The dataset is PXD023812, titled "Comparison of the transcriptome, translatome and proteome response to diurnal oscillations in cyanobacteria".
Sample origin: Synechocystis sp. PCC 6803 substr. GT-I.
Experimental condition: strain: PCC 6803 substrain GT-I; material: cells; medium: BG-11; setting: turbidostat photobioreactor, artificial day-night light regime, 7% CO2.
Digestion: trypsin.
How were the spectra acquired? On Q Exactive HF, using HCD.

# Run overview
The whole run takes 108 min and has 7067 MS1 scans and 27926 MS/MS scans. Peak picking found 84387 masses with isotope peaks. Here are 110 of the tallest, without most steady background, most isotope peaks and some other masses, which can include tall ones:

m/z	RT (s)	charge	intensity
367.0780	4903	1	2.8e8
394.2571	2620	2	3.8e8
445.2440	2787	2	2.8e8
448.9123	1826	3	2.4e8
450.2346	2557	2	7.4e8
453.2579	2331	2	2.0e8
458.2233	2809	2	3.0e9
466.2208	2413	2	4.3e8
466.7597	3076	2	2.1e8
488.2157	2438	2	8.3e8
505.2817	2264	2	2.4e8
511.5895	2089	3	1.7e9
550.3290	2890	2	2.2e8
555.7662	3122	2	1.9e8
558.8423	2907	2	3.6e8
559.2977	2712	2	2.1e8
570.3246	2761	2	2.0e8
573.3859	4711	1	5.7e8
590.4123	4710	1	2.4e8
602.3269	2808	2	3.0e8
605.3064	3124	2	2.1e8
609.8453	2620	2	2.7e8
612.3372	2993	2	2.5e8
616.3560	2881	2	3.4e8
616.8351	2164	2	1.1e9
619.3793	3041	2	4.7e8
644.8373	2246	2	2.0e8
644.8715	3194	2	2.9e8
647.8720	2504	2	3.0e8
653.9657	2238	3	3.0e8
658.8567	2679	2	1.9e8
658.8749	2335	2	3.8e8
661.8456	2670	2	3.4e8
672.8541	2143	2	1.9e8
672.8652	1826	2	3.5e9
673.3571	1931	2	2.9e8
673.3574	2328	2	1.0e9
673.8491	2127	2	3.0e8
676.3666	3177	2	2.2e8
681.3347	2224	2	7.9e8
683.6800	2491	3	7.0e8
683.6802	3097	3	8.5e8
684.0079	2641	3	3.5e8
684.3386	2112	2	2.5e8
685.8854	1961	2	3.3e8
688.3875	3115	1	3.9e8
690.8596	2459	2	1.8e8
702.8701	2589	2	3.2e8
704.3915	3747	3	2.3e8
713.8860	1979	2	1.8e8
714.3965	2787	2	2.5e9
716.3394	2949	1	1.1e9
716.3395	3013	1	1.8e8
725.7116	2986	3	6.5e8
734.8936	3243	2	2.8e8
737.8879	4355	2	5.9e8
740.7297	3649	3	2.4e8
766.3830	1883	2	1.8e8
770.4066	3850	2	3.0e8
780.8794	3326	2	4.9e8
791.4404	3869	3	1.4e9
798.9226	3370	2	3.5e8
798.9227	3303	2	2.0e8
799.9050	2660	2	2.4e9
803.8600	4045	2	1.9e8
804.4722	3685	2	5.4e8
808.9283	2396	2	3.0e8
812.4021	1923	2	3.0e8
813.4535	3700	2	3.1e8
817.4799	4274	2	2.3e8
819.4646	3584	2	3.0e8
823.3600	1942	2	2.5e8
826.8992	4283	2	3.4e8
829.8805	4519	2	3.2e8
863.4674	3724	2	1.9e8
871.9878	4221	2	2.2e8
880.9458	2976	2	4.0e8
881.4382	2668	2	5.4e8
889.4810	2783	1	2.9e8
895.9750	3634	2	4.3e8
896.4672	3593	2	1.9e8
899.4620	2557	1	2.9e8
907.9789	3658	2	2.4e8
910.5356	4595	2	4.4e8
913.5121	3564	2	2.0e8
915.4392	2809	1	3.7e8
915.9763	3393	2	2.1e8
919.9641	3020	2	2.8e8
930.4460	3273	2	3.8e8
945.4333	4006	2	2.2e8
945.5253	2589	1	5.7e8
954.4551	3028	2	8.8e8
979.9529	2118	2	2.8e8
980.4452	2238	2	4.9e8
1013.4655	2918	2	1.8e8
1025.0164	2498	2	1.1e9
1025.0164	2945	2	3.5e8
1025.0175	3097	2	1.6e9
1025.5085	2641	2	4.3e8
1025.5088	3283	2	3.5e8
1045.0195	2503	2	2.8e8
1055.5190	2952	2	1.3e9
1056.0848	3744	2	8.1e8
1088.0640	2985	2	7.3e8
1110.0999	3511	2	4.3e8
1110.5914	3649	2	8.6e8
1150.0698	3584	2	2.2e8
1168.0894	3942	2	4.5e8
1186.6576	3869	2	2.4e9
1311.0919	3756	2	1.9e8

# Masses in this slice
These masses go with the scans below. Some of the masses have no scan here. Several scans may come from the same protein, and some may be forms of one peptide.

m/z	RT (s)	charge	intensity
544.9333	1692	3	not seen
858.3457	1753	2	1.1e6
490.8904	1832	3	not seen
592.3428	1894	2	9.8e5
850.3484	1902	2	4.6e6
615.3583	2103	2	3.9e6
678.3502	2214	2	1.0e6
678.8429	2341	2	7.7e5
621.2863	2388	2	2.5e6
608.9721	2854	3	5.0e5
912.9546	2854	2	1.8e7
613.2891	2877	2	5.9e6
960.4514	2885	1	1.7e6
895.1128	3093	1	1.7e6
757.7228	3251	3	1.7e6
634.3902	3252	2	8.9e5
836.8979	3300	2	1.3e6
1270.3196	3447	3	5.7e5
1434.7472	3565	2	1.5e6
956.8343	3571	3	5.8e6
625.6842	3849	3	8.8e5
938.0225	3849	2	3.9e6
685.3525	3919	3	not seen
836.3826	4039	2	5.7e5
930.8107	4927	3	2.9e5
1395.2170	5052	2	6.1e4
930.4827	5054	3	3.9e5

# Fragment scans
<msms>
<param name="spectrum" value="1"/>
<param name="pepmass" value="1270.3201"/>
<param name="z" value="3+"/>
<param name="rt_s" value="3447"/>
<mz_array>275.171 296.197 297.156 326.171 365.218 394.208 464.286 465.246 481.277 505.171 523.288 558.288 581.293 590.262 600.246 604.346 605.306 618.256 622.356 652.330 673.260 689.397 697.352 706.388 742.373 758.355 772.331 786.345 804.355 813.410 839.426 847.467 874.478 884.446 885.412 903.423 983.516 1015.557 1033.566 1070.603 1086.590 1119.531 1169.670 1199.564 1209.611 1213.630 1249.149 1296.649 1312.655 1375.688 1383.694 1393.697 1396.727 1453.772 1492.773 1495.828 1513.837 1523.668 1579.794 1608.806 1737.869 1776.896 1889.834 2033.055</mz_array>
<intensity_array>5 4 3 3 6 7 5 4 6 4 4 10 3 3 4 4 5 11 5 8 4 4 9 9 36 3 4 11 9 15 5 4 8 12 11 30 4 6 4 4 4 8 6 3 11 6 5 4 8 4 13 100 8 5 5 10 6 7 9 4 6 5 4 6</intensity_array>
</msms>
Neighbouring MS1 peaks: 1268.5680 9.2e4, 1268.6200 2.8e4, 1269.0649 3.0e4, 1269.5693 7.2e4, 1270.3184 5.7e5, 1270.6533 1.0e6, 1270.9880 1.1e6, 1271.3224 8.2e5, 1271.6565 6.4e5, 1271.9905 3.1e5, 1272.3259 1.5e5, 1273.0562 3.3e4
Peak assignments: 1393.697 = y14, 742.373 = y7, 903.423 = b10, 813.410 = y8, 1383.694 = b15, 884.446 = y9, 618.256 = b7, 786.345 = b9-H2O, 885.412 = b10-H2O, 1209.611 = y12, 558.288 = y5, 1579.794 = y16, 697.352 = y14++, 804.355 = b9, 1312.655 = b14, 1396.727 = y29-NH3++, 394.208 = int APQP, 1737.869 = y18, 365.218 = int PAPV, 2033.055 = y21, 1213.630 = y25++, 481.277 = int PQAIA, 1249.149 = y26++, 1776.896 = b19, 464.286 = int PAPVV, 275.171 = y2, 605.306 = y12++, 1453.772 = y30++, 839.426 = b10-CH4SO, 1492.773 = y15, 1608.806 = b17, 296.197 = int VVP, 600.246 = b7-H2O, 983.516 = y10, 505.171 = b6, 1375.688 = y14-H2O, 1296.649 = y13, 1199.564 = b13, 326.171 = int PEV, 581.293 = int PSPEVA, 590.262 = a7, 297.156 = int PQA
Proposed peptide: DGM(ox)AGGISVVPQAIAPQPAPVVSASVPSPEVAAPSPADQK
P(correct): 99%
Alternative assignments: none in contention
From: Biotin carboxyl carrier protein of acetyl-CoA carboxylase (accB, Q55120)

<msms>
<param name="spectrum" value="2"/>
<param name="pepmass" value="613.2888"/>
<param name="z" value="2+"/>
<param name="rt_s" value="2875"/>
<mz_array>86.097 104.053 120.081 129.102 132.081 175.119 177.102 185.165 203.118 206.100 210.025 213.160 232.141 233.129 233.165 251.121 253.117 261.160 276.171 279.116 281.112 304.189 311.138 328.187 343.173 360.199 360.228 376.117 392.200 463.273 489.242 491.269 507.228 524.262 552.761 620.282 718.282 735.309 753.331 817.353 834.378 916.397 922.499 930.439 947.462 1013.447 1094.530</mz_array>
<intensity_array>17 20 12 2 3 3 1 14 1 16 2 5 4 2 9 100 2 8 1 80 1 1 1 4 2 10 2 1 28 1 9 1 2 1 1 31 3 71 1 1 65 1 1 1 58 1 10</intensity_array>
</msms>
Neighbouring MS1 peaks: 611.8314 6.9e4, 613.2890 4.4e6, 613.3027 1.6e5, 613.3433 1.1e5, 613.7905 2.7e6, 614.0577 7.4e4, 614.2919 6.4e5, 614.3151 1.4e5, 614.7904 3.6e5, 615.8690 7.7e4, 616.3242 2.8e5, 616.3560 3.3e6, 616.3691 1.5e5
Peak assignments: 251.121 = a2, 279.116 = b2, 735.309 = y6, 834.378 = y7, 947.462 = y8, 620.282 = y5, 392.200 = b3, 104.053 = immonium M, 86.097 = immonium L/I, 185.165 = int LV-CO, 120.081 = immonium F, 1094.530 = y9, 360.199 = y3, 489.242 = y4, 233.165 = int FL-CO, 261.160 = int FL, 213.160 = int LV, 232.141 = y2, 328.187 = int LVD, 175.119 = y1, 718.282 = y6-NH3, 343.173 = y3-NH3, 360.228 = int FLV, 817.353 = y7-NH3, 930.439 = y8-NH3, 376.117 = int DME, 491.269 = b4, 463.273 = a4
Proposed peptide: MFLVDMEQGR
P(correct): 99%
Alternative assignments: none in contention
From: Ferredoxin-dependent glutamate synthase 1 (gltB, P55037)

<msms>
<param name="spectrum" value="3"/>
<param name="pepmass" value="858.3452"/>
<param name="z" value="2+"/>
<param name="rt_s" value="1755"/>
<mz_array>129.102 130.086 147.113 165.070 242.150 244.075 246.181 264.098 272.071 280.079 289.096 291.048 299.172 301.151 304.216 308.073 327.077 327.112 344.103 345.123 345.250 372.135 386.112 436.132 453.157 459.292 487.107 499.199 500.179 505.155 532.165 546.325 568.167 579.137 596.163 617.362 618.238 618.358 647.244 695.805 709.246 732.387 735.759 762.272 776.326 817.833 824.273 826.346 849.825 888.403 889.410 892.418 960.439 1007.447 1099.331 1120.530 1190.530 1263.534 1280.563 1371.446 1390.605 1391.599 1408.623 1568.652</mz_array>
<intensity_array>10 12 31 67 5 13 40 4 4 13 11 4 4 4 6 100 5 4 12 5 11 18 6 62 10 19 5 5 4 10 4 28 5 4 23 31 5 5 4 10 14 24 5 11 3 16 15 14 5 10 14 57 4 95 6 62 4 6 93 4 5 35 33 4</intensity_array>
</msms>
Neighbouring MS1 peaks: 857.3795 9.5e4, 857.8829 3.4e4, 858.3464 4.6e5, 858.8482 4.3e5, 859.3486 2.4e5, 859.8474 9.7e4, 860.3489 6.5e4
Peak assignments: 308.073 = b2, 1007.447 = y9, 1280.563 = y11, 436.132 = b3, 1120.530 = y10, 892.418 = y8, 246.181 = y2, 1391.599 = y12-NH3, 1408.623 = y12, 617.362 = y6, 147.113 = y1, 546.325 = y5, 732.387 = y7, 596.163 = b4, 459.292 = y4, 372.135 = b3-CH4SO, 824.273 = b6, 826.346 = prec-CH4SO++, 709.246 = b5, 280.079 = a2, 244.075 = b2-CH4SO, 130.086 = y1-NH3, 289.096 = int C(cam)Q, 345.250 = y3, 129.102 = y1-H2O, 695.805 = y12-H2O++, 1099.331 = b8, 1263.534 = y11-NH3, 568.167 = a4, 849.825 = prec-NH3++, 1390.605 = y12-H2O, 1568.652 = y13, 532.165 = b4-CH4SO, 1371.446 = b11, 301.151 = int SNV, 579.137 = b4-NH3
Proposed peptide: M(ox)C(cam)QC(cam)LDC(cam)DASNVVK
P(correct): 99%
Alternative assignments: none in contention
From: Proline--tRNA ligase (proS, P73942)

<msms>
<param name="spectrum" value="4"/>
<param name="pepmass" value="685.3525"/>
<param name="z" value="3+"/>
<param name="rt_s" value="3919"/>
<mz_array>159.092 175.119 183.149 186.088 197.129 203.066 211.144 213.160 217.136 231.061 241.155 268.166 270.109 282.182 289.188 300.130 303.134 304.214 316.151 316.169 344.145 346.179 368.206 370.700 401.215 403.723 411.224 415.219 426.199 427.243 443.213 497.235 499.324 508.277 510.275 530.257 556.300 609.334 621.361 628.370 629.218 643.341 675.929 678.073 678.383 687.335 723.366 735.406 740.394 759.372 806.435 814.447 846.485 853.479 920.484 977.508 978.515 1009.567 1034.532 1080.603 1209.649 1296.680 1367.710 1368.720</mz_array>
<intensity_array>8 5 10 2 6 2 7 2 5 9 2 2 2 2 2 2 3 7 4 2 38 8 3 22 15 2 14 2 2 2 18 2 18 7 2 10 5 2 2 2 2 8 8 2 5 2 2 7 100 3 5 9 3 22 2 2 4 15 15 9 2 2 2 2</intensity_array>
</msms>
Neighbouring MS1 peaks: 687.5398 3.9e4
Peak assignments: 740.394 = y6, 344.145 = b3, 370.700 = y6++, 853.479 = y7, 443.213 = b4, 1009.567 = y9, 401.215 = y3, 530.257 = y4, 183.149 = int LP-CO, 231.061 = b2, 1080.603 = y10, 643.341 = y5, 211.144 = int LP, 175.119 = y1, 556.300 = b5, 316.151 = a3, 1368.720 = y13 13C, 203.066 = a2, 213.160 = int LV, 687.335 = b6, 1209.649 = y11, 1296.680 = y12, 427.243 = y7++, 415.219 = a4, 723.366 = y6-NH3, 1367.710 = y13, 316.169 = int IMA
Proposed peptide: DDLVIMASEAGVLPIEPER
P(correct): 99%
Alternative assignments: none in contention
From: Ferredoxin-dependent glutamate synthase 1 (gltB, P55037)

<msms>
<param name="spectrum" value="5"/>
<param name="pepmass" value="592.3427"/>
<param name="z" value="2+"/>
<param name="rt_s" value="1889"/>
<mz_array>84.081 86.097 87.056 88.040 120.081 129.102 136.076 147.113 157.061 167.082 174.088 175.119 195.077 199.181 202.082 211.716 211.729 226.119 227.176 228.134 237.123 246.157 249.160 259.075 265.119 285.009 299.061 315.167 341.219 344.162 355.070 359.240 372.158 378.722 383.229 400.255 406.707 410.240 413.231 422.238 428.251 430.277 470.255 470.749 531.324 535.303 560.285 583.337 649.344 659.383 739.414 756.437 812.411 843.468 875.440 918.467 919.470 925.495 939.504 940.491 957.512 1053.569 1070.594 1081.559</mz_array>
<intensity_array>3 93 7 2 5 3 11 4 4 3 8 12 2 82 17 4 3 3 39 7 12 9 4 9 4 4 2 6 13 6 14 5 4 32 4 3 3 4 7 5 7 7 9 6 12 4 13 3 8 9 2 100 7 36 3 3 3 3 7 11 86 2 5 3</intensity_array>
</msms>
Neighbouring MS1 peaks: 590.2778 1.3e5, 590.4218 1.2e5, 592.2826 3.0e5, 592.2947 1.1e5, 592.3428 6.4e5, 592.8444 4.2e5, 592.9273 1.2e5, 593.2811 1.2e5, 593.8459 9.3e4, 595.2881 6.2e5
Peak assignments: 756.437 = y7, 86.097 = immonium L/I, 957.512 = y9, 199.181 = a2, 227.176 = b2, 843.468 = y8, 378.722 = y7++, 202.082 = int NS, 341.219 = b3, 531.324 = y5, 175.119 = y1, 940.491 = y9-NH3, 659.383 = y6, 246.157 = y2, 470.255 = y9-H2O++, 174.088 = int NS-CO, 87.056 = immonium N, 430.277 = y4, 228.134 = int LN, 413.231 = y8-H2O++, 428.251 = b4, 939.504 = y9-H2O, 470.749 = y9-NH3++, 315.167 = int LNS, 422.238 = y8++, 359.240 = y3, 1070.594 = y10, 410.240 = b4-H2O, 226.119 = int PQ, 583.337 = prec-H2O++, 400.255 = a4, 739.414 = y7-NH3, 1053.569 = y10-NH3
Proposed peptide: LLNSPQTAIAR
P(correct): 99%
Alternative assignments: none in contention
From: Slr1571 protein (slr1571, P74604)

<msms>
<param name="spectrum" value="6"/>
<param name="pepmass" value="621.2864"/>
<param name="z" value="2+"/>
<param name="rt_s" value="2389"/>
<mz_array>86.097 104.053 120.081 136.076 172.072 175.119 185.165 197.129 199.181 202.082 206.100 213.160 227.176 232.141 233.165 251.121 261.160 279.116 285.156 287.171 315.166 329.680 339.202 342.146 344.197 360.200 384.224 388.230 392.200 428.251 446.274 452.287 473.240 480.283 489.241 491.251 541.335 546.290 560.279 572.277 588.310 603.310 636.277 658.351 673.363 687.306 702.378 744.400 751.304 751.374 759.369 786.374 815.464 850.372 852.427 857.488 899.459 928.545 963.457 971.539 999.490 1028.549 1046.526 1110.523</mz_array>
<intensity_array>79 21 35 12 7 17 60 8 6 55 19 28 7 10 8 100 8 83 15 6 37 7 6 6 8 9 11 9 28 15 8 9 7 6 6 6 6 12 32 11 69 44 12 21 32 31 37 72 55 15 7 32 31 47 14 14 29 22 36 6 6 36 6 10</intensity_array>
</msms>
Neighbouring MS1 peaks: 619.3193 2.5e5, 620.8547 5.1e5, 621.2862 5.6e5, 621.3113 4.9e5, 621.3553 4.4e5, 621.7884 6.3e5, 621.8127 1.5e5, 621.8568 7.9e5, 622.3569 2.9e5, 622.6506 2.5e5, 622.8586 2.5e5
Compared with scan 2, this peptide measures about 16.00 Da heavier. Shared peaks include that scan's b2, b3, y1, y2, y3 and y4. Moved by the same mass: scan 2's y5 to 636.277, y6 to 751.304, y7 to 850.372, y8 to 963.457, y9 to 1110.523.
Peak assignments: 251.121 = a2, 279.116 = b2, 86.097 = immonium L/I, 751.304 = y6, 850.372 = y7, 963.457 = y8, 120.081 = immonium F, 786.374 = y7-CH4SO, 687.306 = y6-CH4SO, 899.459 = y8-CH4SO, 392.200 = b3, 104.053 = immonium M, 175.119 = y1, 636.277 = y5, 572.277 = y5-CH4SO, 1110.523 = y9, 232.141 = y2, 360.200 = y3, 489.241 = y4, 1046.526 = y9-CH4SO
Proposed peptide: MFLVDM(ox)EQGR
P(correct): 99%
Alternative assignments: none in contention
From: Ferredoxin-dependent glutamate synthase 1 (gltB, P55037)

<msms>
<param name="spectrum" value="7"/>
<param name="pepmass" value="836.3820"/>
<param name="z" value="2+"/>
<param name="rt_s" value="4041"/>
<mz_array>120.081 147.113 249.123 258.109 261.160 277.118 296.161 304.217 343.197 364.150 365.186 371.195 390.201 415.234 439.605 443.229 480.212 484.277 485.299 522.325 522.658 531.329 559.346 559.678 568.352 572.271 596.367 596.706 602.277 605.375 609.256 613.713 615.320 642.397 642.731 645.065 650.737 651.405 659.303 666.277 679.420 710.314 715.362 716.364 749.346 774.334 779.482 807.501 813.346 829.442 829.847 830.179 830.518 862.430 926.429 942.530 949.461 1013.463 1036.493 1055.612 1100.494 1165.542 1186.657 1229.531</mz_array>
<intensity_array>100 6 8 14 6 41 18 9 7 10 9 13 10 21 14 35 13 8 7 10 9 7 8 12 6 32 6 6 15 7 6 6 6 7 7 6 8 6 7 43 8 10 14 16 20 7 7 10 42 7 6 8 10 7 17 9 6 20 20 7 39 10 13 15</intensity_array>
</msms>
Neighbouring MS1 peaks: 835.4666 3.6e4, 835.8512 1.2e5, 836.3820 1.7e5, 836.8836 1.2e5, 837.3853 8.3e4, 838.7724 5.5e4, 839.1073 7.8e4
Peak assignments: 120.081 = immonium F, 666.277 = y6, 813.346 = y7, 277.118 = int FE, 1100.494 = y10, 443.229 = b4, 572.271 = b5, 415.234 = a4, 1036.493 = y10-CH4SO, 1013.463 = y9, 749.346 = y7-CH4SO, 296.161 = b3, 926.429 = y8, 602.277 = y6-CH4SO, 1229.531 = y11, 480.212 = y4, 1165.542 = y11-CH4SO, 390.201 = int LFE, 364.150 = int FES, 365.186 = y3, 249.123 = int FE-CO, 659.303 = b6, 862.430 = y8-CH4SO, 949.461 = y9-CH4SO, 609.256 = y5, 147.113 = y1, 261.160 = int LF
Proposed peptide: (pyro)-QALFESSLFGEDM(ox)AK
P(correct): 99%
Alternative assignments: none in contention
From: Ferredoxin-dependent glutamate synthase 1 (gltB, P55037)

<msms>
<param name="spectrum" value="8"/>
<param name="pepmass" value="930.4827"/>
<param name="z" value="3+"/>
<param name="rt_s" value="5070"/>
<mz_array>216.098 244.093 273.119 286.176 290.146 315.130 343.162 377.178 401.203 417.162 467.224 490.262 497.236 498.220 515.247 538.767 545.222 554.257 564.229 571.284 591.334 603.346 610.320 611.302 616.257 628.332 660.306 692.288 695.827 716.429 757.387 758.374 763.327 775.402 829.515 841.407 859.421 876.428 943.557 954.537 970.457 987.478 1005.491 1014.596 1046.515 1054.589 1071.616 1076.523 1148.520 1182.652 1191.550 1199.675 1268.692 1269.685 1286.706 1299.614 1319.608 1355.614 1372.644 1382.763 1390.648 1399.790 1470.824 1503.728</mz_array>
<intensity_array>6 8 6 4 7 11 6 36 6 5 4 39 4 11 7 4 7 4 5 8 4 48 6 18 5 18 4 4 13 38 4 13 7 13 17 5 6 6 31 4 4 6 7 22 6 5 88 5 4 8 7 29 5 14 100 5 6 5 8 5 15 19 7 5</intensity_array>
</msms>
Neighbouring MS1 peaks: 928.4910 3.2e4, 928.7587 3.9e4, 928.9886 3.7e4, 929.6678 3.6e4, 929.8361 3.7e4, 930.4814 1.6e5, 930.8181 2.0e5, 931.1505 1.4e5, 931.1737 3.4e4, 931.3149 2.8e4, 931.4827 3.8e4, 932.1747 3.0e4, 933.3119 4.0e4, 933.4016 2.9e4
Peak assignments: 1286.706 = y12, 1071.616 = y10, 603.346 = y5, 490.262 = y4, 716.429 = y6, 377.178 = y3, 943.557 = y8, 1199.675 = y11, 1014.596 = y9, 1399.790 = y13, 628.332 = b6, 611.302 = b6-NH3, 829.515 = y7, 1390.648 = b13, 1269.685 = y12-NH3, 758.374 = b7-NH3, 775.402 = b7, 498.220 = b5-NH3, 315.130 = int ADQ, 1372.644 = b13-H2O, 1182.652 = y11-NH3, 244.093 = int DQ, 515.247 = b5, 1005.491 = b9, 1191.550 = b11, 290.146 = y2, 1470.824 = y14, 343.162 = int LDN, 216.098 = int SQ, 273.119 = y2-NH3, 401.203 = b4, 1319.608 = b12, 859.421 = b8-NH3, 987.478 = b9-H2O, 610.320 = b6-H2O, 1076.523 = b10, 1268.692 = y12-H2O, 417.162 = int TEAD, 1503.728 = b14, 1054.589 = y10-NH3, 1382.763 = y13-NH3, 497.236 = b5-H2O, 286.176 = b3, 591.334 = y11-H2O++, 757.387 = b7-H2O
Proposed peptide: TALDNLFTEADQAISQGANLIILSDR
P(correct): 99%
Alternative assignments: none in contention
From: Ferredoxin-dependent glutamate synthase 1 (gltB, P55037)

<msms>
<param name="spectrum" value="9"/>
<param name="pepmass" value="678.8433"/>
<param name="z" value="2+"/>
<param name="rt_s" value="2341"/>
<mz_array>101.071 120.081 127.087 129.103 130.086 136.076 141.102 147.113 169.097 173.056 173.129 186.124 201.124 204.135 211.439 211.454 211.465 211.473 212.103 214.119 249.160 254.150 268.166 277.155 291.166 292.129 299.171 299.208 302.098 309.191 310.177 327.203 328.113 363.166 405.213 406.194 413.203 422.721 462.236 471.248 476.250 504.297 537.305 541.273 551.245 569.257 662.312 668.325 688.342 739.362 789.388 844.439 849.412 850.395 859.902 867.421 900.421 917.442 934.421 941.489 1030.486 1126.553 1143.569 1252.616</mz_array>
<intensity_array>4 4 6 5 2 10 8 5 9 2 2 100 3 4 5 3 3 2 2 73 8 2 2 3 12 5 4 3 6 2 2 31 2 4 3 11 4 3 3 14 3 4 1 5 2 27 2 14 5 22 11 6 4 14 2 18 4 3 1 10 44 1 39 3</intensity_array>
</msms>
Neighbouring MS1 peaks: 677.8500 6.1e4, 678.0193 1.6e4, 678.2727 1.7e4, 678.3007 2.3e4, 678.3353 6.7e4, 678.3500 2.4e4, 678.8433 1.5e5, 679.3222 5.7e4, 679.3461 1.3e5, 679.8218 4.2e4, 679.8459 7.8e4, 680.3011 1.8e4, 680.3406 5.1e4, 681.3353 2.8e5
Peak assignments: 186.124 = a2, 214.119 = b2, 1030.486 = y9, 1143.569 = y10, 327.203 = b3, 569.257 = y5, 739.362 = y7, 867.421 = y8, 850.395 = y8-NH3, 668.325 = y6, 291.166 = y3, 406.194 = y4, 136.076 = immonium Y, 249.160 = int LY-CO, 129.103 = y1-H2O, 292.129 = int YQ, 147.113 = y1, 363.166 = int YQA, 849.412 = y8-H2O, 204.135 = y2, 299.171 = int QAV, 101.071 = immonium Q, 299.208 = a3, 476.250 = int LYQA, 277.155 = int LY, 462.236 = int YQAV, 405.213 = int LYQ, 309.191 = b3-H2O, 310.177 = b3-NH3, 551.245 = y5-H2O, 130.086 = y1-NH3
Proposed peptide: NVLYQAVYN(deam)SGK
P(correct): 99%
Alternative assignments: none in contention
From: Proline--tRNA ligase (proS, P73942)

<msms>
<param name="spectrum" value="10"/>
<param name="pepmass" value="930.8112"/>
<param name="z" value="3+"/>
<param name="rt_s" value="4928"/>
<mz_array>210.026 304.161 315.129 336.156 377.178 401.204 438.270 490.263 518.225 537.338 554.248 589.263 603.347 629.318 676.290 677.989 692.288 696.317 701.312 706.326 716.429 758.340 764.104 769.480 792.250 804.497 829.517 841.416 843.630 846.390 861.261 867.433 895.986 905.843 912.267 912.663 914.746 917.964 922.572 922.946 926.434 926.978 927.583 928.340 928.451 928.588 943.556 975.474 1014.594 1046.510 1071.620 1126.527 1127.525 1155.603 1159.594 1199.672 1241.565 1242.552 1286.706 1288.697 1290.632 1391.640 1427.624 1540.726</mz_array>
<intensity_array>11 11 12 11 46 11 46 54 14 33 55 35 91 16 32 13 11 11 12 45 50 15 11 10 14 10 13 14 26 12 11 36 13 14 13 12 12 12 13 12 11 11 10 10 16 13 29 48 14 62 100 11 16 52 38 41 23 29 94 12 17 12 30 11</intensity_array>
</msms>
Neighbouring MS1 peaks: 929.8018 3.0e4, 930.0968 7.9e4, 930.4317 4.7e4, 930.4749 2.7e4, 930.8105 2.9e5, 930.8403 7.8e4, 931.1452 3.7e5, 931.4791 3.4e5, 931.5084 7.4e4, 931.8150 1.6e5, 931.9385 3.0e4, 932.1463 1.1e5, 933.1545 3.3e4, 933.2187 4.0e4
Compared with scan 8, this peptide measures about 0.99 Da heavier. The peaks in common include that scan's y5, y6, y7, y8, y9, y10, y11 and y12. Moved by the same mass: that scan's b6 to 629.318, b13 to 1391.640.
Peak assignments: 1071.620 = y10, 1286.706 = y12, 603.347 = y5, 490.263 = y4, 716.429 = y6, 377.178 = y3, 1199.672 = y11, 943.556 = y8, 629.318 = b6, 1014.594 = y9, 829.517 = y7, 1391.640 = b13, 315.129 = int ADQ, 401.204 = b4
Proposed peptide: TALDN(deam)LFTEADQAISQGANLIILSDR
P(correct): 90%
Alternative assignments: none in contention
From: Ferredoxin-dependent glutamate synthase 1 (gltB, P55037)

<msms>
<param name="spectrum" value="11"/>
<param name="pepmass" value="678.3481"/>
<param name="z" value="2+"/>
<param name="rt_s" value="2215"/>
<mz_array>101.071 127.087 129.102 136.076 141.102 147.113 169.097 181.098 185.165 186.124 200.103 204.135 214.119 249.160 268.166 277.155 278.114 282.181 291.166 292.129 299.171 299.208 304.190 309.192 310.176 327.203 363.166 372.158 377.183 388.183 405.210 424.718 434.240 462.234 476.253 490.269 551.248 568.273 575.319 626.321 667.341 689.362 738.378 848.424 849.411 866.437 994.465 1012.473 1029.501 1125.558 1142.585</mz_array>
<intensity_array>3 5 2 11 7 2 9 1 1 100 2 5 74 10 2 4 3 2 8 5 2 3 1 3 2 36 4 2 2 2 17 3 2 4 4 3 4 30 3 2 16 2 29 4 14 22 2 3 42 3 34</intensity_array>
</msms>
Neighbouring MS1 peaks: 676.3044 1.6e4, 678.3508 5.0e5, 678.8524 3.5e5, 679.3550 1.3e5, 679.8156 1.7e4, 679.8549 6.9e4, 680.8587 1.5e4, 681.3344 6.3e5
Relative to scan 9, this peptide measures about 0.99 Da lighter. Shared peaks include scan 9's b2, b3, y1, y2 and y3. Moved by the same mass: scan 9's y4 to 405.210, y5 to 568.273, y6 to 667.341, y7 to 738.378, y8 to 866.437.
Peak assignments: 186.124 = a2, 214.119 = b2, 1029.501 = y9, 327.203 = b3, 1142.585 = y10, 568.273 = y5, 738.378 = y7, 866.437 = y8, 405.210 = y4, 667.341 = y6, 849.411 = y8-NH3, 136.076 = immonium Y, 249.160 = int LY-CO, 291.166 = y3, 292.129 = int YQ, 204.135 = y2, 551.248 = y5-NH3, 277.155 = int LY, 848.424 = y8-H2O, 476.253 = int LYQA, 462.234 = int YQAV, 363.166 = int YQA, 309.192 = b3-H2O, 1125.558 = y10-NH3, 1012.473 = y9-NH3, 278.114 = int YN, 101.071 = immonium Q, 490.269 = b4, 424.718 = y8-H2O++, 299.208 = a3, 310.176 = b3-NH3, 299.171 = int QAV, 388.183 = y4-NH3, 689.362 = b6, 129.102 = y1-H2O, 200.103 = int QA, 377.183 = int VYN, 147.113 = y1
Proposed peptide: NVLYQAVYNSGK
P(correct): 99%
Alternative assignments: none in contention
From: Proline--tRNA ligase (proS, P73942)

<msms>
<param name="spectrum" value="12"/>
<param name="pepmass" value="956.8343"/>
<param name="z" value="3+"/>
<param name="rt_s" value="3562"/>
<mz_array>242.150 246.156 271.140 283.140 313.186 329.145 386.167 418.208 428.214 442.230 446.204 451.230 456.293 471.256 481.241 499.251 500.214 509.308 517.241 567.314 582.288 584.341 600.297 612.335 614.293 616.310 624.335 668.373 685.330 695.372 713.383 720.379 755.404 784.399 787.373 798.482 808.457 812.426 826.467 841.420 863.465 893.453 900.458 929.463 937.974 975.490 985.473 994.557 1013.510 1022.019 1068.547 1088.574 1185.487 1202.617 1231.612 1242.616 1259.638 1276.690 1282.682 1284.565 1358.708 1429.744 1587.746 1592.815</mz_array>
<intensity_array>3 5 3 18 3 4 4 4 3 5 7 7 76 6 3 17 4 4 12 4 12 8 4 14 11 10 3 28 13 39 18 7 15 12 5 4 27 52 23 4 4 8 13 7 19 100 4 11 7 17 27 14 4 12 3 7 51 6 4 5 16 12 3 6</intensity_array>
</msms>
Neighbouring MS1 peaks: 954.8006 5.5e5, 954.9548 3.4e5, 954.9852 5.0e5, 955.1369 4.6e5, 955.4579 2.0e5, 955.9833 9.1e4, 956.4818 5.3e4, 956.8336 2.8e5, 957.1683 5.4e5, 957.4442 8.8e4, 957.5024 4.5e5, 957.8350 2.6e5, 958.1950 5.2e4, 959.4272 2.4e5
Peak assignments: 975.490 = y9, 456.293 = y4, 812.426 = y8, 1259.638 = y12, 695.372 = b8-H2O, 668.373 = y6, 808.457 = b9-H2O, 826.467 = b9, 937.974 = y18++, 283.140 = int PGQ, 713.383 = b8, 499.251 = b6, 1022.019 = y20++, 1358.708 = y13, 755.404 = y7, 612.335 = b7, 1088.574 = y10, 1202.617 = y11, 1429.744 = y14, 517.241 = int PGQYA, 994.557 = b11, 614.293 = int PAPGQY, 616.310 = int PGQYAV, 584.341 = a7, 446.204 = int PGQY, 1013.510 = y20-NH3++, 451.230 = int PAPGQ, 1242.616 = y12-NH3, 929.463 = y18-NH3++, 471.256 = a6, 1592.815 = y15, 1276.690 = b14, 442.230 = b5, 246.156 = y2, 329.145 = int AGAE, 271.140 = int VGN, 242.150 = b3, 313.186 = b4, 481.241 = b6-H2O
Proposed peptide: IAGAEGITIPAPGQYAVGNIYGSPDPLAR
P(correct): 99%
Alternative assignments: none in contention
From: Ferredoxin-dependent glutamate synthase 1 (gltB, P55037)

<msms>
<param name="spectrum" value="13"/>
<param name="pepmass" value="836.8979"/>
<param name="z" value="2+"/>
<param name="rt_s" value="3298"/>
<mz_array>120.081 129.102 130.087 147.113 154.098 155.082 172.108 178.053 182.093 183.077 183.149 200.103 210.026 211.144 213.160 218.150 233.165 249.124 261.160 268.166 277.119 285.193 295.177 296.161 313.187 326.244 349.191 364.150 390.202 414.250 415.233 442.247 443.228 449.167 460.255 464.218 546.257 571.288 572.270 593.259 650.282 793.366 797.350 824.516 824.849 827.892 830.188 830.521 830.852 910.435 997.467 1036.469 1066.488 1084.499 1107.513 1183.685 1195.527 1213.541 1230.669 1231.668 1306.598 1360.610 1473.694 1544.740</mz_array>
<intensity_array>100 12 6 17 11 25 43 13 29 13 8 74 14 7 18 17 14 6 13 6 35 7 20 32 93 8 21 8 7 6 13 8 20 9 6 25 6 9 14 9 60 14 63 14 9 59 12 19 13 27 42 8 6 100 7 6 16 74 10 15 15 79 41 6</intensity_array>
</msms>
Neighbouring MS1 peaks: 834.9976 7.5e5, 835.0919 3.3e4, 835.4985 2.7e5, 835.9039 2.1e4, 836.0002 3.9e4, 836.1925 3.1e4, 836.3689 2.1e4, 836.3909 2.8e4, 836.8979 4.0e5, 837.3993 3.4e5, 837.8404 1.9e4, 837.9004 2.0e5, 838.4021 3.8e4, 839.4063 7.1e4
Peak assignments: 120.081 = immonium F, 1084.499 = y10, 313.187 = b3, 1360.610 = y12, 200.103 = b2, 1213.541 = y11, 797.350 = y7, 650.282 = y6, 827.892 = prec-H2O++, 172.108 = a2, 997.467 = y9, 1473.694 = y13, 277.119 = int FE, 296.161 = b3-NH3, 182.093 = b2-H2O, 910.435 = y8, 464.218 = y4, 349.191 = y3, 443.228 = b4-NH3, 295.177 = b3-H2O, 147.113 = y1, 218.150 = y2, 1195.527 = y11-H2O, 1306.598 = b12-H2O, 233.165 = int LF-CO, 572.270 = b5-NH3, 261.160 = int LF, 183.077 = b2-NH3, 129.102 = y1-H2O, 571.288 = b5-H2O, 449.167 = int FGED, 593.259 = y5, 442.247 = b4-H2O, 364.150 = int FES, 390.202 = int LFE, 285.193 = a3, 460.255 = b4, 249.124 = int FE-CO, 1544.740 = y14, 130.087 = y1-NH3, 1066.488 = y10-H2O
Proposed peptide: QALFESSLFGEDMAK
P(correct): 99%
Alternative assignments: none in contention
From: Ferredoxin-dependent glutamate synthase 1 (gltB, P55037)

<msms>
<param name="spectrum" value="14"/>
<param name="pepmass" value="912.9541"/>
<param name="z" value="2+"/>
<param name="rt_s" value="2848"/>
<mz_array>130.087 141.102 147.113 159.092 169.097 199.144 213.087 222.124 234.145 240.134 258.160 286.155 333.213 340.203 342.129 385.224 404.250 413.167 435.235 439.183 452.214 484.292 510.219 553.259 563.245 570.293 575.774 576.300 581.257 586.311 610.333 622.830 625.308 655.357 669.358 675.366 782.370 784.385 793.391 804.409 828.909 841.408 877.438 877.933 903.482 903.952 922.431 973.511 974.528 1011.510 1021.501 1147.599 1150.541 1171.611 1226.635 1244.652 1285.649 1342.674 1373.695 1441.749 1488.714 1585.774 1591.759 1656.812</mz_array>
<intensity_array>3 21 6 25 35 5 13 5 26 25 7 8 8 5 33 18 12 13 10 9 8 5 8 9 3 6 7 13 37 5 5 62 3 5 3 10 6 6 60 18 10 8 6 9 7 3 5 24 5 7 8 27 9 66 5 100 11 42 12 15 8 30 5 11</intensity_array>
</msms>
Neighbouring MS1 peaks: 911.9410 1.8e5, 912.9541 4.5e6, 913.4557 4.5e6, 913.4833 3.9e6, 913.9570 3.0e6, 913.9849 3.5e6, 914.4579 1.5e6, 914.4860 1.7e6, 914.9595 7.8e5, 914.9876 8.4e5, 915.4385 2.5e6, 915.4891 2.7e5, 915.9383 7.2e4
Peak assignments: 1244.652 = y12, 622.830 = y12++, 793.391 = y15++, 581.257 = b6, 169.097 = b2, 342.129 = int PDE, 1585.774 = y15, 1147.599 = y11, 234.145 = y2, 240.134 = b3, 141.102 = a2, 804.409 = y8, 413.167 = int APDE, 576.300 = y6, 213.087 = int PD, 1373.695 = y13, 404.250 = y4, 1656.812 = y16, 675.366 = y7, 828.909 = y16++, 877.933 = y17++ 13C, 1150.541 = b11, 553.259 = a6, 439.183 = int PDEP, 510.219 = int PAPDE, 1021.501 = b10, 1488.714 = y14, 333.213 = y3, 452.214 = b5, 903.482 = y9, 784.385 = y15-H2O++, 877.438 = y17++, 147.113 = y1, 570.293 = int PPFVE, 922.431 = b9, 222.124 = b3-H2O, 1226.635 = y12-H2O, 1591.759 = b16, 563.245 = b6-H2O, 130.087 = y1-NH3, 669.358 = int PPFVEV, 903.952 = prec-H2O++
Proposed peptide: APAPDEPPFVEVGDAVSK
P(correct): 99%
Alternative assignments: none in contention
From: Biotin carboxyl carrier protein of acetyl-CoA carboxylase (accB, Q55120)

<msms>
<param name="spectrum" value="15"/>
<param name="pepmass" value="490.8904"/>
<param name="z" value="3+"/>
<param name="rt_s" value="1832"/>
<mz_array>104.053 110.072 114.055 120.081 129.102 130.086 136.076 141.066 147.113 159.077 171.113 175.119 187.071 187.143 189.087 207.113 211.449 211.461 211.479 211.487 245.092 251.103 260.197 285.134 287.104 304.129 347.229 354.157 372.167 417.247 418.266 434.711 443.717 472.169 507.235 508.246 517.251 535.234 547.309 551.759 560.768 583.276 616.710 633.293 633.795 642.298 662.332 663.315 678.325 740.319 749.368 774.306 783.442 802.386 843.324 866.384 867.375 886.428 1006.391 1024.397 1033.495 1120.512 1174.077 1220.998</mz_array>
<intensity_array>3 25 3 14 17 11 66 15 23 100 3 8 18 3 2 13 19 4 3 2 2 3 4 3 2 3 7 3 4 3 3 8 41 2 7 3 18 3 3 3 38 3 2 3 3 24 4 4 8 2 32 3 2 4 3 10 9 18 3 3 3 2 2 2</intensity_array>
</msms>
Peak assignments: 159.077 = a2, 136.076 = immonium Y, 443.717 = y8++, 560.768 = y10++, 749.368 = y7, 110.072 = immonium H, 642.298 = y11++, 147.113 = y1, 187.071 = b2, 886.428 = y8, 517.251 = y9++, 129.102 = y1-H2O, 120.081 = immonium F, 130.086 = y1-NH3, 434.711 = y8-H2O++, 347.229 = y3, 662.332 = y6, 372.167 = int SFH, 260.197 = y2, 508.246 = y9-H2O++, 551.759 = y10-H2O++, 633.795 = y11-H2O++ 13C, 285.134 = int FH, 547.309 = y5, 1033.495 = y9, 354.157 = int SFH-H2O, 418.266 = y4, 633.293 = y11-H2O++, 251.103 = int YS, 535.234 = int YSFH
Proposed peptide: DAYSFHSDEASLK isolated at M+1
P(correct): 99%
Alternative assignments: none in contention
From: Proline--tRNA ligase (proS, P73942)

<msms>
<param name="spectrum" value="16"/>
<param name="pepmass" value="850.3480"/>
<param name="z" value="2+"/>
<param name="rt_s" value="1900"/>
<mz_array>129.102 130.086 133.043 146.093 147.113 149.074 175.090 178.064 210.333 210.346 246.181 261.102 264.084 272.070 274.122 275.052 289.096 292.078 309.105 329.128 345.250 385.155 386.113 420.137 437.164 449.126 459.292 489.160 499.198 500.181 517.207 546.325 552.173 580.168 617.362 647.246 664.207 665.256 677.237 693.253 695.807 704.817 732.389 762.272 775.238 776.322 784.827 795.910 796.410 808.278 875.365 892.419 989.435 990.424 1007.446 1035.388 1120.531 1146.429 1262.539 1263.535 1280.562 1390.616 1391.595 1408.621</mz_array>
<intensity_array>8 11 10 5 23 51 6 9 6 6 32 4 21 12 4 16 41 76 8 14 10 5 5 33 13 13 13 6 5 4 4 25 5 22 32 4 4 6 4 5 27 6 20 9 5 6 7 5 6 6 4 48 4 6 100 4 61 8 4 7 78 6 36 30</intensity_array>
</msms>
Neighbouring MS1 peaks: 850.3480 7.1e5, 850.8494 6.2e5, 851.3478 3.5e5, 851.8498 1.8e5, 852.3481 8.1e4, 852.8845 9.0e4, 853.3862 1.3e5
Against scan 3, the neutral mass is about 15.99 Da lighter. Recurring here: scan 3's y5, y6, y7, y8, y9, y10, y11 and y12. Moved by the same mass: scan 3's b2 to 292.078, b3 to 420.137, b4 to 580.168, b5 to 693.253, b6 to 808.278.
Peak assignments: 1007.446 = y9, 1280.562 = y11, 292.078 = b2, 1120.531 = y10, 892.419 = y8, 289.096 = int C(cam)Q, 1391.595 = y12-NH3, 420.137 = b3, 246.181 = y2, 617.362 = y6, 1408.621 = y12, 695.807 = y12-H2O++, 546.325 = y5, 147.113 = y1, 580.168 = b4, 264.084 = a2, 732.389 = y7, 459.292 = y4, 449.126 = int C(cam)QC(cam), 130.086 = y1-NH3, 133.043 = immonium C(cam), 345.250 = y3, 129.102 = y1-H2O, 784.827 = y13++, 1263.535 = y11-NH3, 776.322 = y13-NH3++, 1390.616 = y12-H2O, 665.256 = a5, 704.817 = y12++, 808.278 = b6, 990.424 = y9-NH3, 693.253 = b5, 552.173 = a4, 1262.539 = y11-H2O, 517.207 = int QC(cam)LD, 989.435 = y9-H2O, 261.102 = int C(cam)Q-CO, 274.122 = int C(cam)L
Proposed peptide: MC(cam)QC(cam)LDC(cam)DASNVVK
P(correct): 99%
Alternative assignments: none in contention
From: Proline--tRNA ligase (proS, P73942)

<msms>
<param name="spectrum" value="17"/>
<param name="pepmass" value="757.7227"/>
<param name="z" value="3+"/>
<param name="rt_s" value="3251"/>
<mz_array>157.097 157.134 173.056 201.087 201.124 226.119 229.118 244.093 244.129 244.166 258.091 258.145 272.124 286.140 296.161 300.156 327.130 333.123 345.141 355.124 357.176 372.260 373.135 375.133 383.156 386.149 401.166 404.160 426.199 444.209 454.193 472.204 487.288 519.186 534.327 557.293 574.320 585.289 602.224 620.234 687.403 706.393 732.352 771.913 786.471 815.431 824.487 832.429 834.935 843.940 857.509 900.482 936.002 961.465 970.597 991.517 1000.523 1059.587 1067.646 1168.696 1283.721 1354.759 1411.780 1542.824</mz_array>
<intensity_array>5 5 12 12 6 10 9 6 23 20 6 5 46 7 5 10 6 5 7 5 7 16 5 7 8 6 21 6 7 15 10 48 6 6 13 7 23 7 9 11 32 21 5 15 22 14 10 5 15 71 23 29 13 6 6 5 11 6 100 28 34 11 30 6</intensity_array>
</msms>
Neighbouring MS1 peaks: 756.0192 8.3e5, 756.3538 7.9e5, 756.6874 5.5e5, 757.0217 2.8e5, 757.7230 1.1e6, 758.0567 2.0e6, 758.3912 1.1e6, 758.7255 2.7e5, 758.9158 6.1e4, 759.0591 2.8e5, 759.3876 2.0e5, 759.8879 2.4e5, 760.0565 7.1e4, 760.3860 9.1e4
Peak assignments: 1067.646 = y10, 843.940 = y17++, 472.204 = b5, 272.124 = b3, 1283.721 = y12, 687.403 = y6, 1411.780 = y14, 900.482 = y18++, 1168.696 = y11, 574.320 = y5, 244.129 = a3, 857.509 = y8, 786.471 = y7, 706.393 = y14++, 401.166 = b4, 244.166 = y2, 372.260 = y3, 771.913 = y15++, 834.935 = y17-H2O++, 444.209 = a5, 815.431 = y16++, 534.327 = y10++, 936.002 = y19++, 173.056 = b2, 201.087 = int EA, 1000.523 = y20++, 1354.759 = y13, 300.156 = int VEA, 454.193 = b5-H2O, 229.118 = int VE, 383.156 = b4-H2O, 585.289 = b6, 345.141 = int GADT, 357.176 = int GVEA, 375.133 = int MGAD, 286.140 = int GVE, 557.293 = y5-NH3, 201.124 = int LS, 970.597 = y9, 244.093 = int GAD, 487.288 = y4, 1542.824 = y15, 157.097 = int GV, 258.145 = int IGS, 333.123 = int GSMG, 991.517 = y20-H2O++
Proposed peptide: DGVEAIGSMGADTPLAVLSDKPK
P(correct): 99%
Alternative assignments: none in contention
From: Ferredoxin-dependent glutamate synthase 1 (gltB, P55037)

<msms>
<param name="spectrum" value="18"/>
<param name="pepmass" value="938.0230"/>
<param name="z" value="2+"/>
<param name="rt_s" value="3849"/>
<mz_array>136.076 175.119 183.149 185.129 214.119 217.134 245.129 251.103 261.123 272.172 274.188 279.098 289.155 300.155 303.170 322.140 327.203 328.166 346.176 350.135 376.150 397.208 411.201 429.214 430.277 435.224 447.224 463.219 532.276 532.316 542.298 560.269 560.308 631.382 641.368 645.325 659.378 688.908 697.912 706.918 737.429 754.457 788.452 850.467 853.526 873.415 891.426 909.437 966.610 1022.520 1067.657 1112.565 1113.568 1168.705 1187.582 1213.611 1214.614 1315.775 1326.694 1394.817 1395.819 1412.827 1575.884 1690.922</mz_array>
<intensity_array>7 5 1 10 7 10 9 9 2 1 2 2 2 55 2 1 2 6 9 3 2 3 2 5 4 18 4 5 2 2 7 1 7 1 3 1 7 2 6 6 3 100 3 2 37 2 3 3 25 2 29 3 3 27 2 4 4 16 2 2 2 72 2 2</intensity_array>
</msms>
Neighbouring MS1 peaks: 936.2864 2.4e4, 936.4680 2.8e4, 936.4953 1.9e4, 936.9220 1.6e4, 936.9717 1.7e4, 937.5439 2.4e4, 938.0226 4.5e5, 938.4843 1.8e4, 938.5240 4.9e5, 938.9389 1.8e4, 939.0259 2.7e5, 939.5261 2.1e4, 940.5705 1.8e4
Peak assignments: 754.457 = y7, 1412.827 = y13, 300.155 = b3, 853.526 = y8, 1067.657 = y10, 1168.705 = y11, 966.610 = y9, 435.224 = a4, 1315.775 = y12, 217.134 = int PF-CO, 185.129 = b2, 251.103 = int DY-CO, 245.129 = int PF, 346.176 = int PFT, 659.378 = int PFTTLV, 136.076 = immonium Y, 560.308 = int PFTTL, 697.912 = y13-H2O++, 706.918 = y13++, 328.166 = int PFT-H2O, 463.219 = b4, 175.119 = y1, 447.224 = int PFTT, 430.277 = y4, 350.135 = int ADY, 737.429 = y7-NH3, 788.452 = y14++, 891.426 = b8-H2O, 909.437 = b8, 1395.819 = y13-H2O 13C, 1394.817 = y13-H2O, 1690.922 = y15, 274.188 = y2, 279.098 = int DY, 1575.884 = y14, 1022.520 = b9, 532.276 = a5, 376.150 = int DYP, 261.123 = int YP, 560.269 = b5
Proposed peptide: IADYPFTTLVPNLGVVR
P(correct): 99%
Alternative assignments: none in contention
From: GTPase Obg (obg, P72931)

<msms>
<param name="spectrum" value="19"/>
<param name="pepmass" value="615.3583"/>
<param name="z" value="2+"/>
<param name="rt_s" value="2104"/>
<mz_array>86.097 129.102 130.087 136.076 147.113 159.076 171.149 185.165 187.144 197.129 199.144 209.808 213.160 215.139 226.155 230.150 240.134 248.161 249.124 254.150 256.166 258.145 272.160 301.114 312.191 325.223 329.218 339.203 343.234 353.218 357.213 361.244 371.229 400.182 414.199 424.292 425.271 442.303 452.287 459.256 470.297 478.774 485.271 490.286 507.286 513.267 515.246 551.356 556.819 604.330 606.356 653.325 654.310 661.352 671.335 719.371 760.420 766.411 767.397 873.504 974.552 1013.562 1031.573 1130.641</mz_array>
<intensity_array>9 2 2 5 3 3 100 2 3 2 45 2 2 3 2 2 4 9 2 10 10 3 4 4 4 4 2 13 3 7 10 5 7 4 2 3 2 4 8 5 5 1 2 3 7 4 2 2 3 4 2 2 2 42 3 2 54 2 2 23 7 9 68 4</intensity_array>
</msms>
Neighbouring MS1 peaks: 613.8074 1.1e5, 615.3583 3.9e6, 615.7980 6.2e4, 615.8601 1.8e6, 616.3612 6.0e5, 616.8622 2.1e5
Peak assignments: 171.149 = a2, 1031.573 = y10, 760.420 = y7, 199.144 = b2, 661.352 = y6, 873.504 = y8, 339.203 = b4-H2O, 254.150 = int GTI-H2O, 357.213 = b4, 256.166 = b3, 1013.562 = y10-H2O, 248.161 = y2, 86.097 = immonium L/I, 452.287 = b5-H2O, 371.229 = int VGTI, 974.552 = y9, 507.286 = y10-H2O++, 361.244 = y3, 470.297 = b5, 301.114 = int GNE, 240.134 = int VGT-H2O, 604.330 = y5, 400.182 = int VGNE, 1130.641 = y11, 272.160 = int GTI, 442.303 = a5, 159.076 = int GT, 556.819 = y11-H2O++, 147.113 = y1, 343.234 = y3-H2O, 490.286 = y4, 258.145 = int VGT, 187.144 = int TI-CO, 215.139 = int TI, 329.218 = a4, 414.199 = int GNEI, 230.150 = y2-H2O, 129.102 = y1-H2O, 213.160 = int IV, 185.165 = int IV-CO, 130.087 = y1-NH3, 551.356 = b6-H2O, 606.356 = prec-H2O++, 197.129 = int TI-H2O, 478.774 = y9-H2O++
Proposed peptide: VVGTIVGNEITK
P(correct): 99%
Alternative assignments: none in contention
From: Ferredoxin-dependent glutamate synthase 1 (gltB, P55037)

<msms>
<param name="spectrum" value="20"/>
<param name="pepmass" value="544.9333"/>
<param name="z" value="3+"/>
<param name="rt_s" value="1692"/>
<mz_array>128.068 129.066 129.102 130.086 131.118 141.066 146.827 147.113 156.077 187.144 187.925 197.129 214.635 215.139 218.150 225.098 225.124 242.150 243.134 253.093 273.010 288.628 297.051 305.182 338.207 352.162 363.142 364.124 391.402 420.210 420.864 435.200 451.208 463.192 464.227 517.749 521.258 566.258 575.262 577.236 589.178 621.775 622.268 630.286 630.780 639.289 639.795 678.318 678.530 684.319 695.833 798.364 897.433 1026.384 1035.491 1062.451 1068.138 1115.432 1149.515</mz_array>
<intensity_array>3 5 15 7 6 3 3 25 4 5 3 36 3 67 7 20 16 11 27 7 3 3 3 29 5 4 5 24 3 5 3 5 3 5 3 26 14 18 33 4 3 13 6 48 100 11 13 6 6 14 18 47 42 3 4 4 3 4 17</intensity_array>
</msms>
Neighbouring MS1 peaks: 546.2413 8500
Peak assignments: 630.780 = y11-NH3++, 215.139 = a2, 630.286 = y11-H2O++, 798.364 = y7, 897.433 = y8, 575.262 = y10++, 305.182 = y3, 243.134 = b2, 517.749 = y9++, 147.113 = y1, 225.098 = int N(deam)H-CO, 566.258 = y10-H2O++, 695.833 = y12++, 1149.515 = y10, 225.124 = b2-H2O, 129.102 = y1-H2O, 684.319 = y6, 521.258 = y5, 639.795 = y11++ 13C, 639.289 = y11++, 242.150 = int IQ, 130.086 = y1-NH3, 218.150 = y2, 253.093 = int N(deam)H, 338.207 = b3-H2O, 420.210 = y4, 352.162 = int N(deam)HV, 464.227 = y12+++
Proposed peptide: ELIQN(deam)HVNYTDSAK
P(correct): 99%
Alternative assignments: none in contention
From: Ferredoxin-dependent glutamate synthase 1 (gltB, P55037)

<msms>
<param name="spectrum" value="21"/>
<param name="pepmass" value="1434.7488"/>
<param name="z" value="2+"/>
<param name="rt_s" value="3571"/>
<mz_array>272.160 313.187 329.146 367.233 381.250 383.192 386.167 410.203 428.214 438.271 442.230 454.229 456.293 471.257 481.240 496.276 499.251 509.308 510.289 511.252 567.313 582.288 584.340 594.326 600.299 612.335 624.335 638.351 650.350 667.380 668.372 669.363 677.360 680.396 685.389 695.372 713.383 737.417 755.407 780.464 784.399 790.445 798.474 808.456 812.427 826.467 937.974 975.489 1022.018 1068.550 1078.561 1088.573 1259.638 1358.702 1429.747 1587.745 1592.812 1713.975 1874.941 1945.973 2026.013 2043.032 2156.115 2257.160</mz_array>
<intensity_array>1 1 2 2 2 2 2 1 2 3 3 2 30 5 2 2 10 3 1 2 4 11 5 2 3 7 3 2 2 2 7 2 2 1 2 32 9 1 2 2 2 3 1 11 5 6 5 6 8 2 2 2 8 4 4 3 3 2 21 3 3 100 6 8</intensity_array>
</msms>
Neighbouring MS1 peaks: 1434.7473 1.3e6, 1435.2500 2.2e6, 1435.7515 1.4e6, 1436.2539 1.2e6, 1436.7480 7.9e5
Same neutral mass as scan 12, at another charge and at about the same time. Recurring here: scan 12's y9, y10, y12, y13, y14, y15, y18++ and y20++.
Peak assignments: 2043.032 = y20, 695.372 = b8-H2O, 456.293 = y4, 1874.941 = y18, 808.456 = b9-H2O, 499.251 = b6, 713.383 = b8, 1259.638 = y12, 2257.160 = y22, 1022.018 = y20++, 612.335 = b7, 668.372 = y6, 826.467 = b9, 975.489 = y9, 2156.115 = y21, 584.340 = a7, 471.257 = a6, 937.974 = y18++, 812.427 = y8, 1429.747 = y14, 1358.702 = y13, 1592.812 = y15, 1945.973 = y19, 2026.013 = y20-NH3, 442.230 = b5, 329.146 = int AGAE, 481.240 = b6-H2O, 685.389 = a8, 1078.561 = y21++, 755.407 = y7, 1088.573 = y10, 594.326 = b7-H2O, 313.187 = b4, 272.160 = int GIT, 798.474 = a9
Proposed peptide: IAGAEGITIPAPGQYAVGNIYGSPDPLAR
P(correct): 99%
Alternative assignments: none in contention
From: Ferredoxin-dependent glutamate synthase 1 (gltB, P55037)

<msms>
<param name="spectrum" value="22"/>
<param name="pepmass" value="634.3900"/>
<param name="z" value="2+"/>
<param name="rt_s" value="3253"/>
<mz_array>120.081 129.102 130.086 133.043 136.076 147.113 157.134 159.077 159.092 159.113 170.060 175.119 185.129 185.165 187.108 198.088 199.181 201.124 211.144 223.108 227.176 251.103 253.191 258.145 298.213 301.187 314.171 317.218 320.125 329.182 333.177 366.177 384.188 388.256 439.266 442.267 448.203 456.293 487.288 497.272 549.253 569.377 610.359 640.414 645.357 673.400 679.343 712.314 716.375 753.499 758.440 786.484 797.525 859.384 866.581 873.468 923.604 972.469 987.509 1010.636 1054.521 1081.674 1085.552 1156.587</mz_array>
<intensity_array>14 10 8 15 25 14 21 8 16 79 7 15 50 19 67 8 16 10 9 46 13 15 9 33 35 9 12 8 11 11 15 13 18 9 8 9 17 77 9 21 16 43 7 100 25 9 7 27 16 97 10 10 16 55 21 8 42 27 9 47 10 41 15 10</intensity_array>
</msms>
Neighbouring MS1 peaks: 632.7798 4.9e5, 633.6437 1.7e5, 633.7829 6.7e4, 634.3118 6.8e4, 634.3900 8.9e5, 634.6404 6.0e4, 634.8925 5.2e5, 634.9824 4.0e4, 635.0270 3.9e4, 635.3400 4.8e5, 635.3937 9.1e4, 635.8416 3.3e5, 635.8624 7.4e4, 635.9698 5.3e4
Peak assignments: 640.414 = y6, 753.499 = y7, 159.113 = a2, 456.293 = y4, 187.108 = b2, 185.129 = int LA, 1010.636 = y10, 569.377 = y5, 923.604 = y9, 1081.674 = y11, 298.213 = int LLA, 258.145 = b3, 866.581 = y8, 497.272 = b6-H2O, 157.134 = int LA-CO, 384.188 = b5-H2O, 199.181 = int LL-CO, 175.119 = y1, 227.176 = int LL, 329.182 = int ASGL, 211.144 = int IP, 439.266 = y4-NH3, 159.077 = int AS, 610.359 = b7-H2O
Proposed peptide: SVASGLLAIPIAR
P(correct): 99%
Alternative assignments: none in contention
From: Phytochrome-like protein Cph1 (cph1, Q55168)

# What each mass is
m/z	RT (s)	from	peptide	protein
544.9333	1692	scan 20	ELIQN(deam)HVNYTDSAK	gltB
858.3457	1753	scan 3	M(ox)C(cam)QC(cam)LDC(cam)DASNVVK	proS
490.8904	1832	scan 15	DAYSFHSDEASLK isolated at M+1	proS
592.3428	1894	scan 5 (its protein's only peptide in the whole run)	LLNSPQTAIAR	Slr1571 protein (P74604) (rests on one peptide)
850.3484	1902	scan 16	MC(cam)QC(cam)LDC(cam)DASNVVK	proS
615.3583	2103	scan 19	VVGTIVGNEITK	gltB
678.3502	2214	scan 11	NVLYQAVYNSGK	proS
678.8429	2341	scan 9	NVLYQAVYN(deam)SGK	proS
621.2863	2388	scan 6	MFLVDM(ox)EQGR	gltB
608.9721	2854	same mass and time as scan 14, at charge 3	APAPDEPPFVEVGDAVSK	accB
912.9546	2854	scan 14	APAPDEPPFVEVGDAVSK	accB
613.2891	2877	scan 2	MFLVDMEQGR	gltB
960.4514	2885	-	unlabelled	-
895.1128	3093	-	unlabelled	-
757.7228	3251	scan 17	DGVEAIGSMGADTPLAVLSDKPK	gltB
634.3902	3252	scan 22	SVASGLLAIPIAR	cph1
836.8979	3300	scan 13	QALFESSLFGEDMAK	gltB
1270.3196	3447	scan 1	DGM(ox)AGGISVVPQAIAPQPAPVVSASVPSPEVAAPSPADQK	accB
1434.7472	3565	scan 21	IAGAEGITIPAPGQYAVGNIYGSPDPLAR	gltB
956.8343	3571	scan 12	IAGAEGITIPAPGQYAVGNIYGSPDPLAR	gltB
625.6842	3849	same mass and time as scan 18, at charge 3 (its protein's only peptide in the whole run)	IADYPFTTLVPNLGVVR	obg (rests on one peptide)
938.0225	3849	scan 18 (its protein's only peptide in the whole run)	IADYPFTTLVPNLGVVR	obg (rests on one peptide)
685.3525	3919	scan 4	DDLVIMASEAGVLPIEPER	gltB
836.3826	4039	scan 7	(pyro)-QALFESSLFGEDM(ox)AK	gltB
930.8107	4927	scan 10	TALDN(deam)LFTEADQAISQGANLIILSDR	gltB
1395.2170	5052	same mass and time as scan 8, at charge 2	TALDNLFTEADQAISQGANLIILSDR	gltB
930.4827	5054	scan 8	TALDNLFTEADQAISQGANLIILSDR	gltB

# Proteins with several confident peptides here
- Scans 1 and 14: 2 peptides of Biotin carboxyl carrier protein of acetyl-CoA carboxylase (accB, Q55120). These scans cover residues 37-76 and 91-108 of its 154 residues.
- Scans 2, 4, 6, 7, 8, 10, 12, 13, 17, 19, 20 and 21: 8 peptides of Ferredoxin-dependent glutamate synthase 1 (gltB, P55037). These scans cover residues 100-128, 292-306, 404-422, 434-443, 512-534, 627-652, 1292-1303 and 1476-1489 of its 1550 residues.
- Scans 3, 9, 11, 15 and 16: 3 peptides of Proline--tRNA ligase (proS, P73942). These scans cover residues 162-174 and 268-293 of its 603 residues.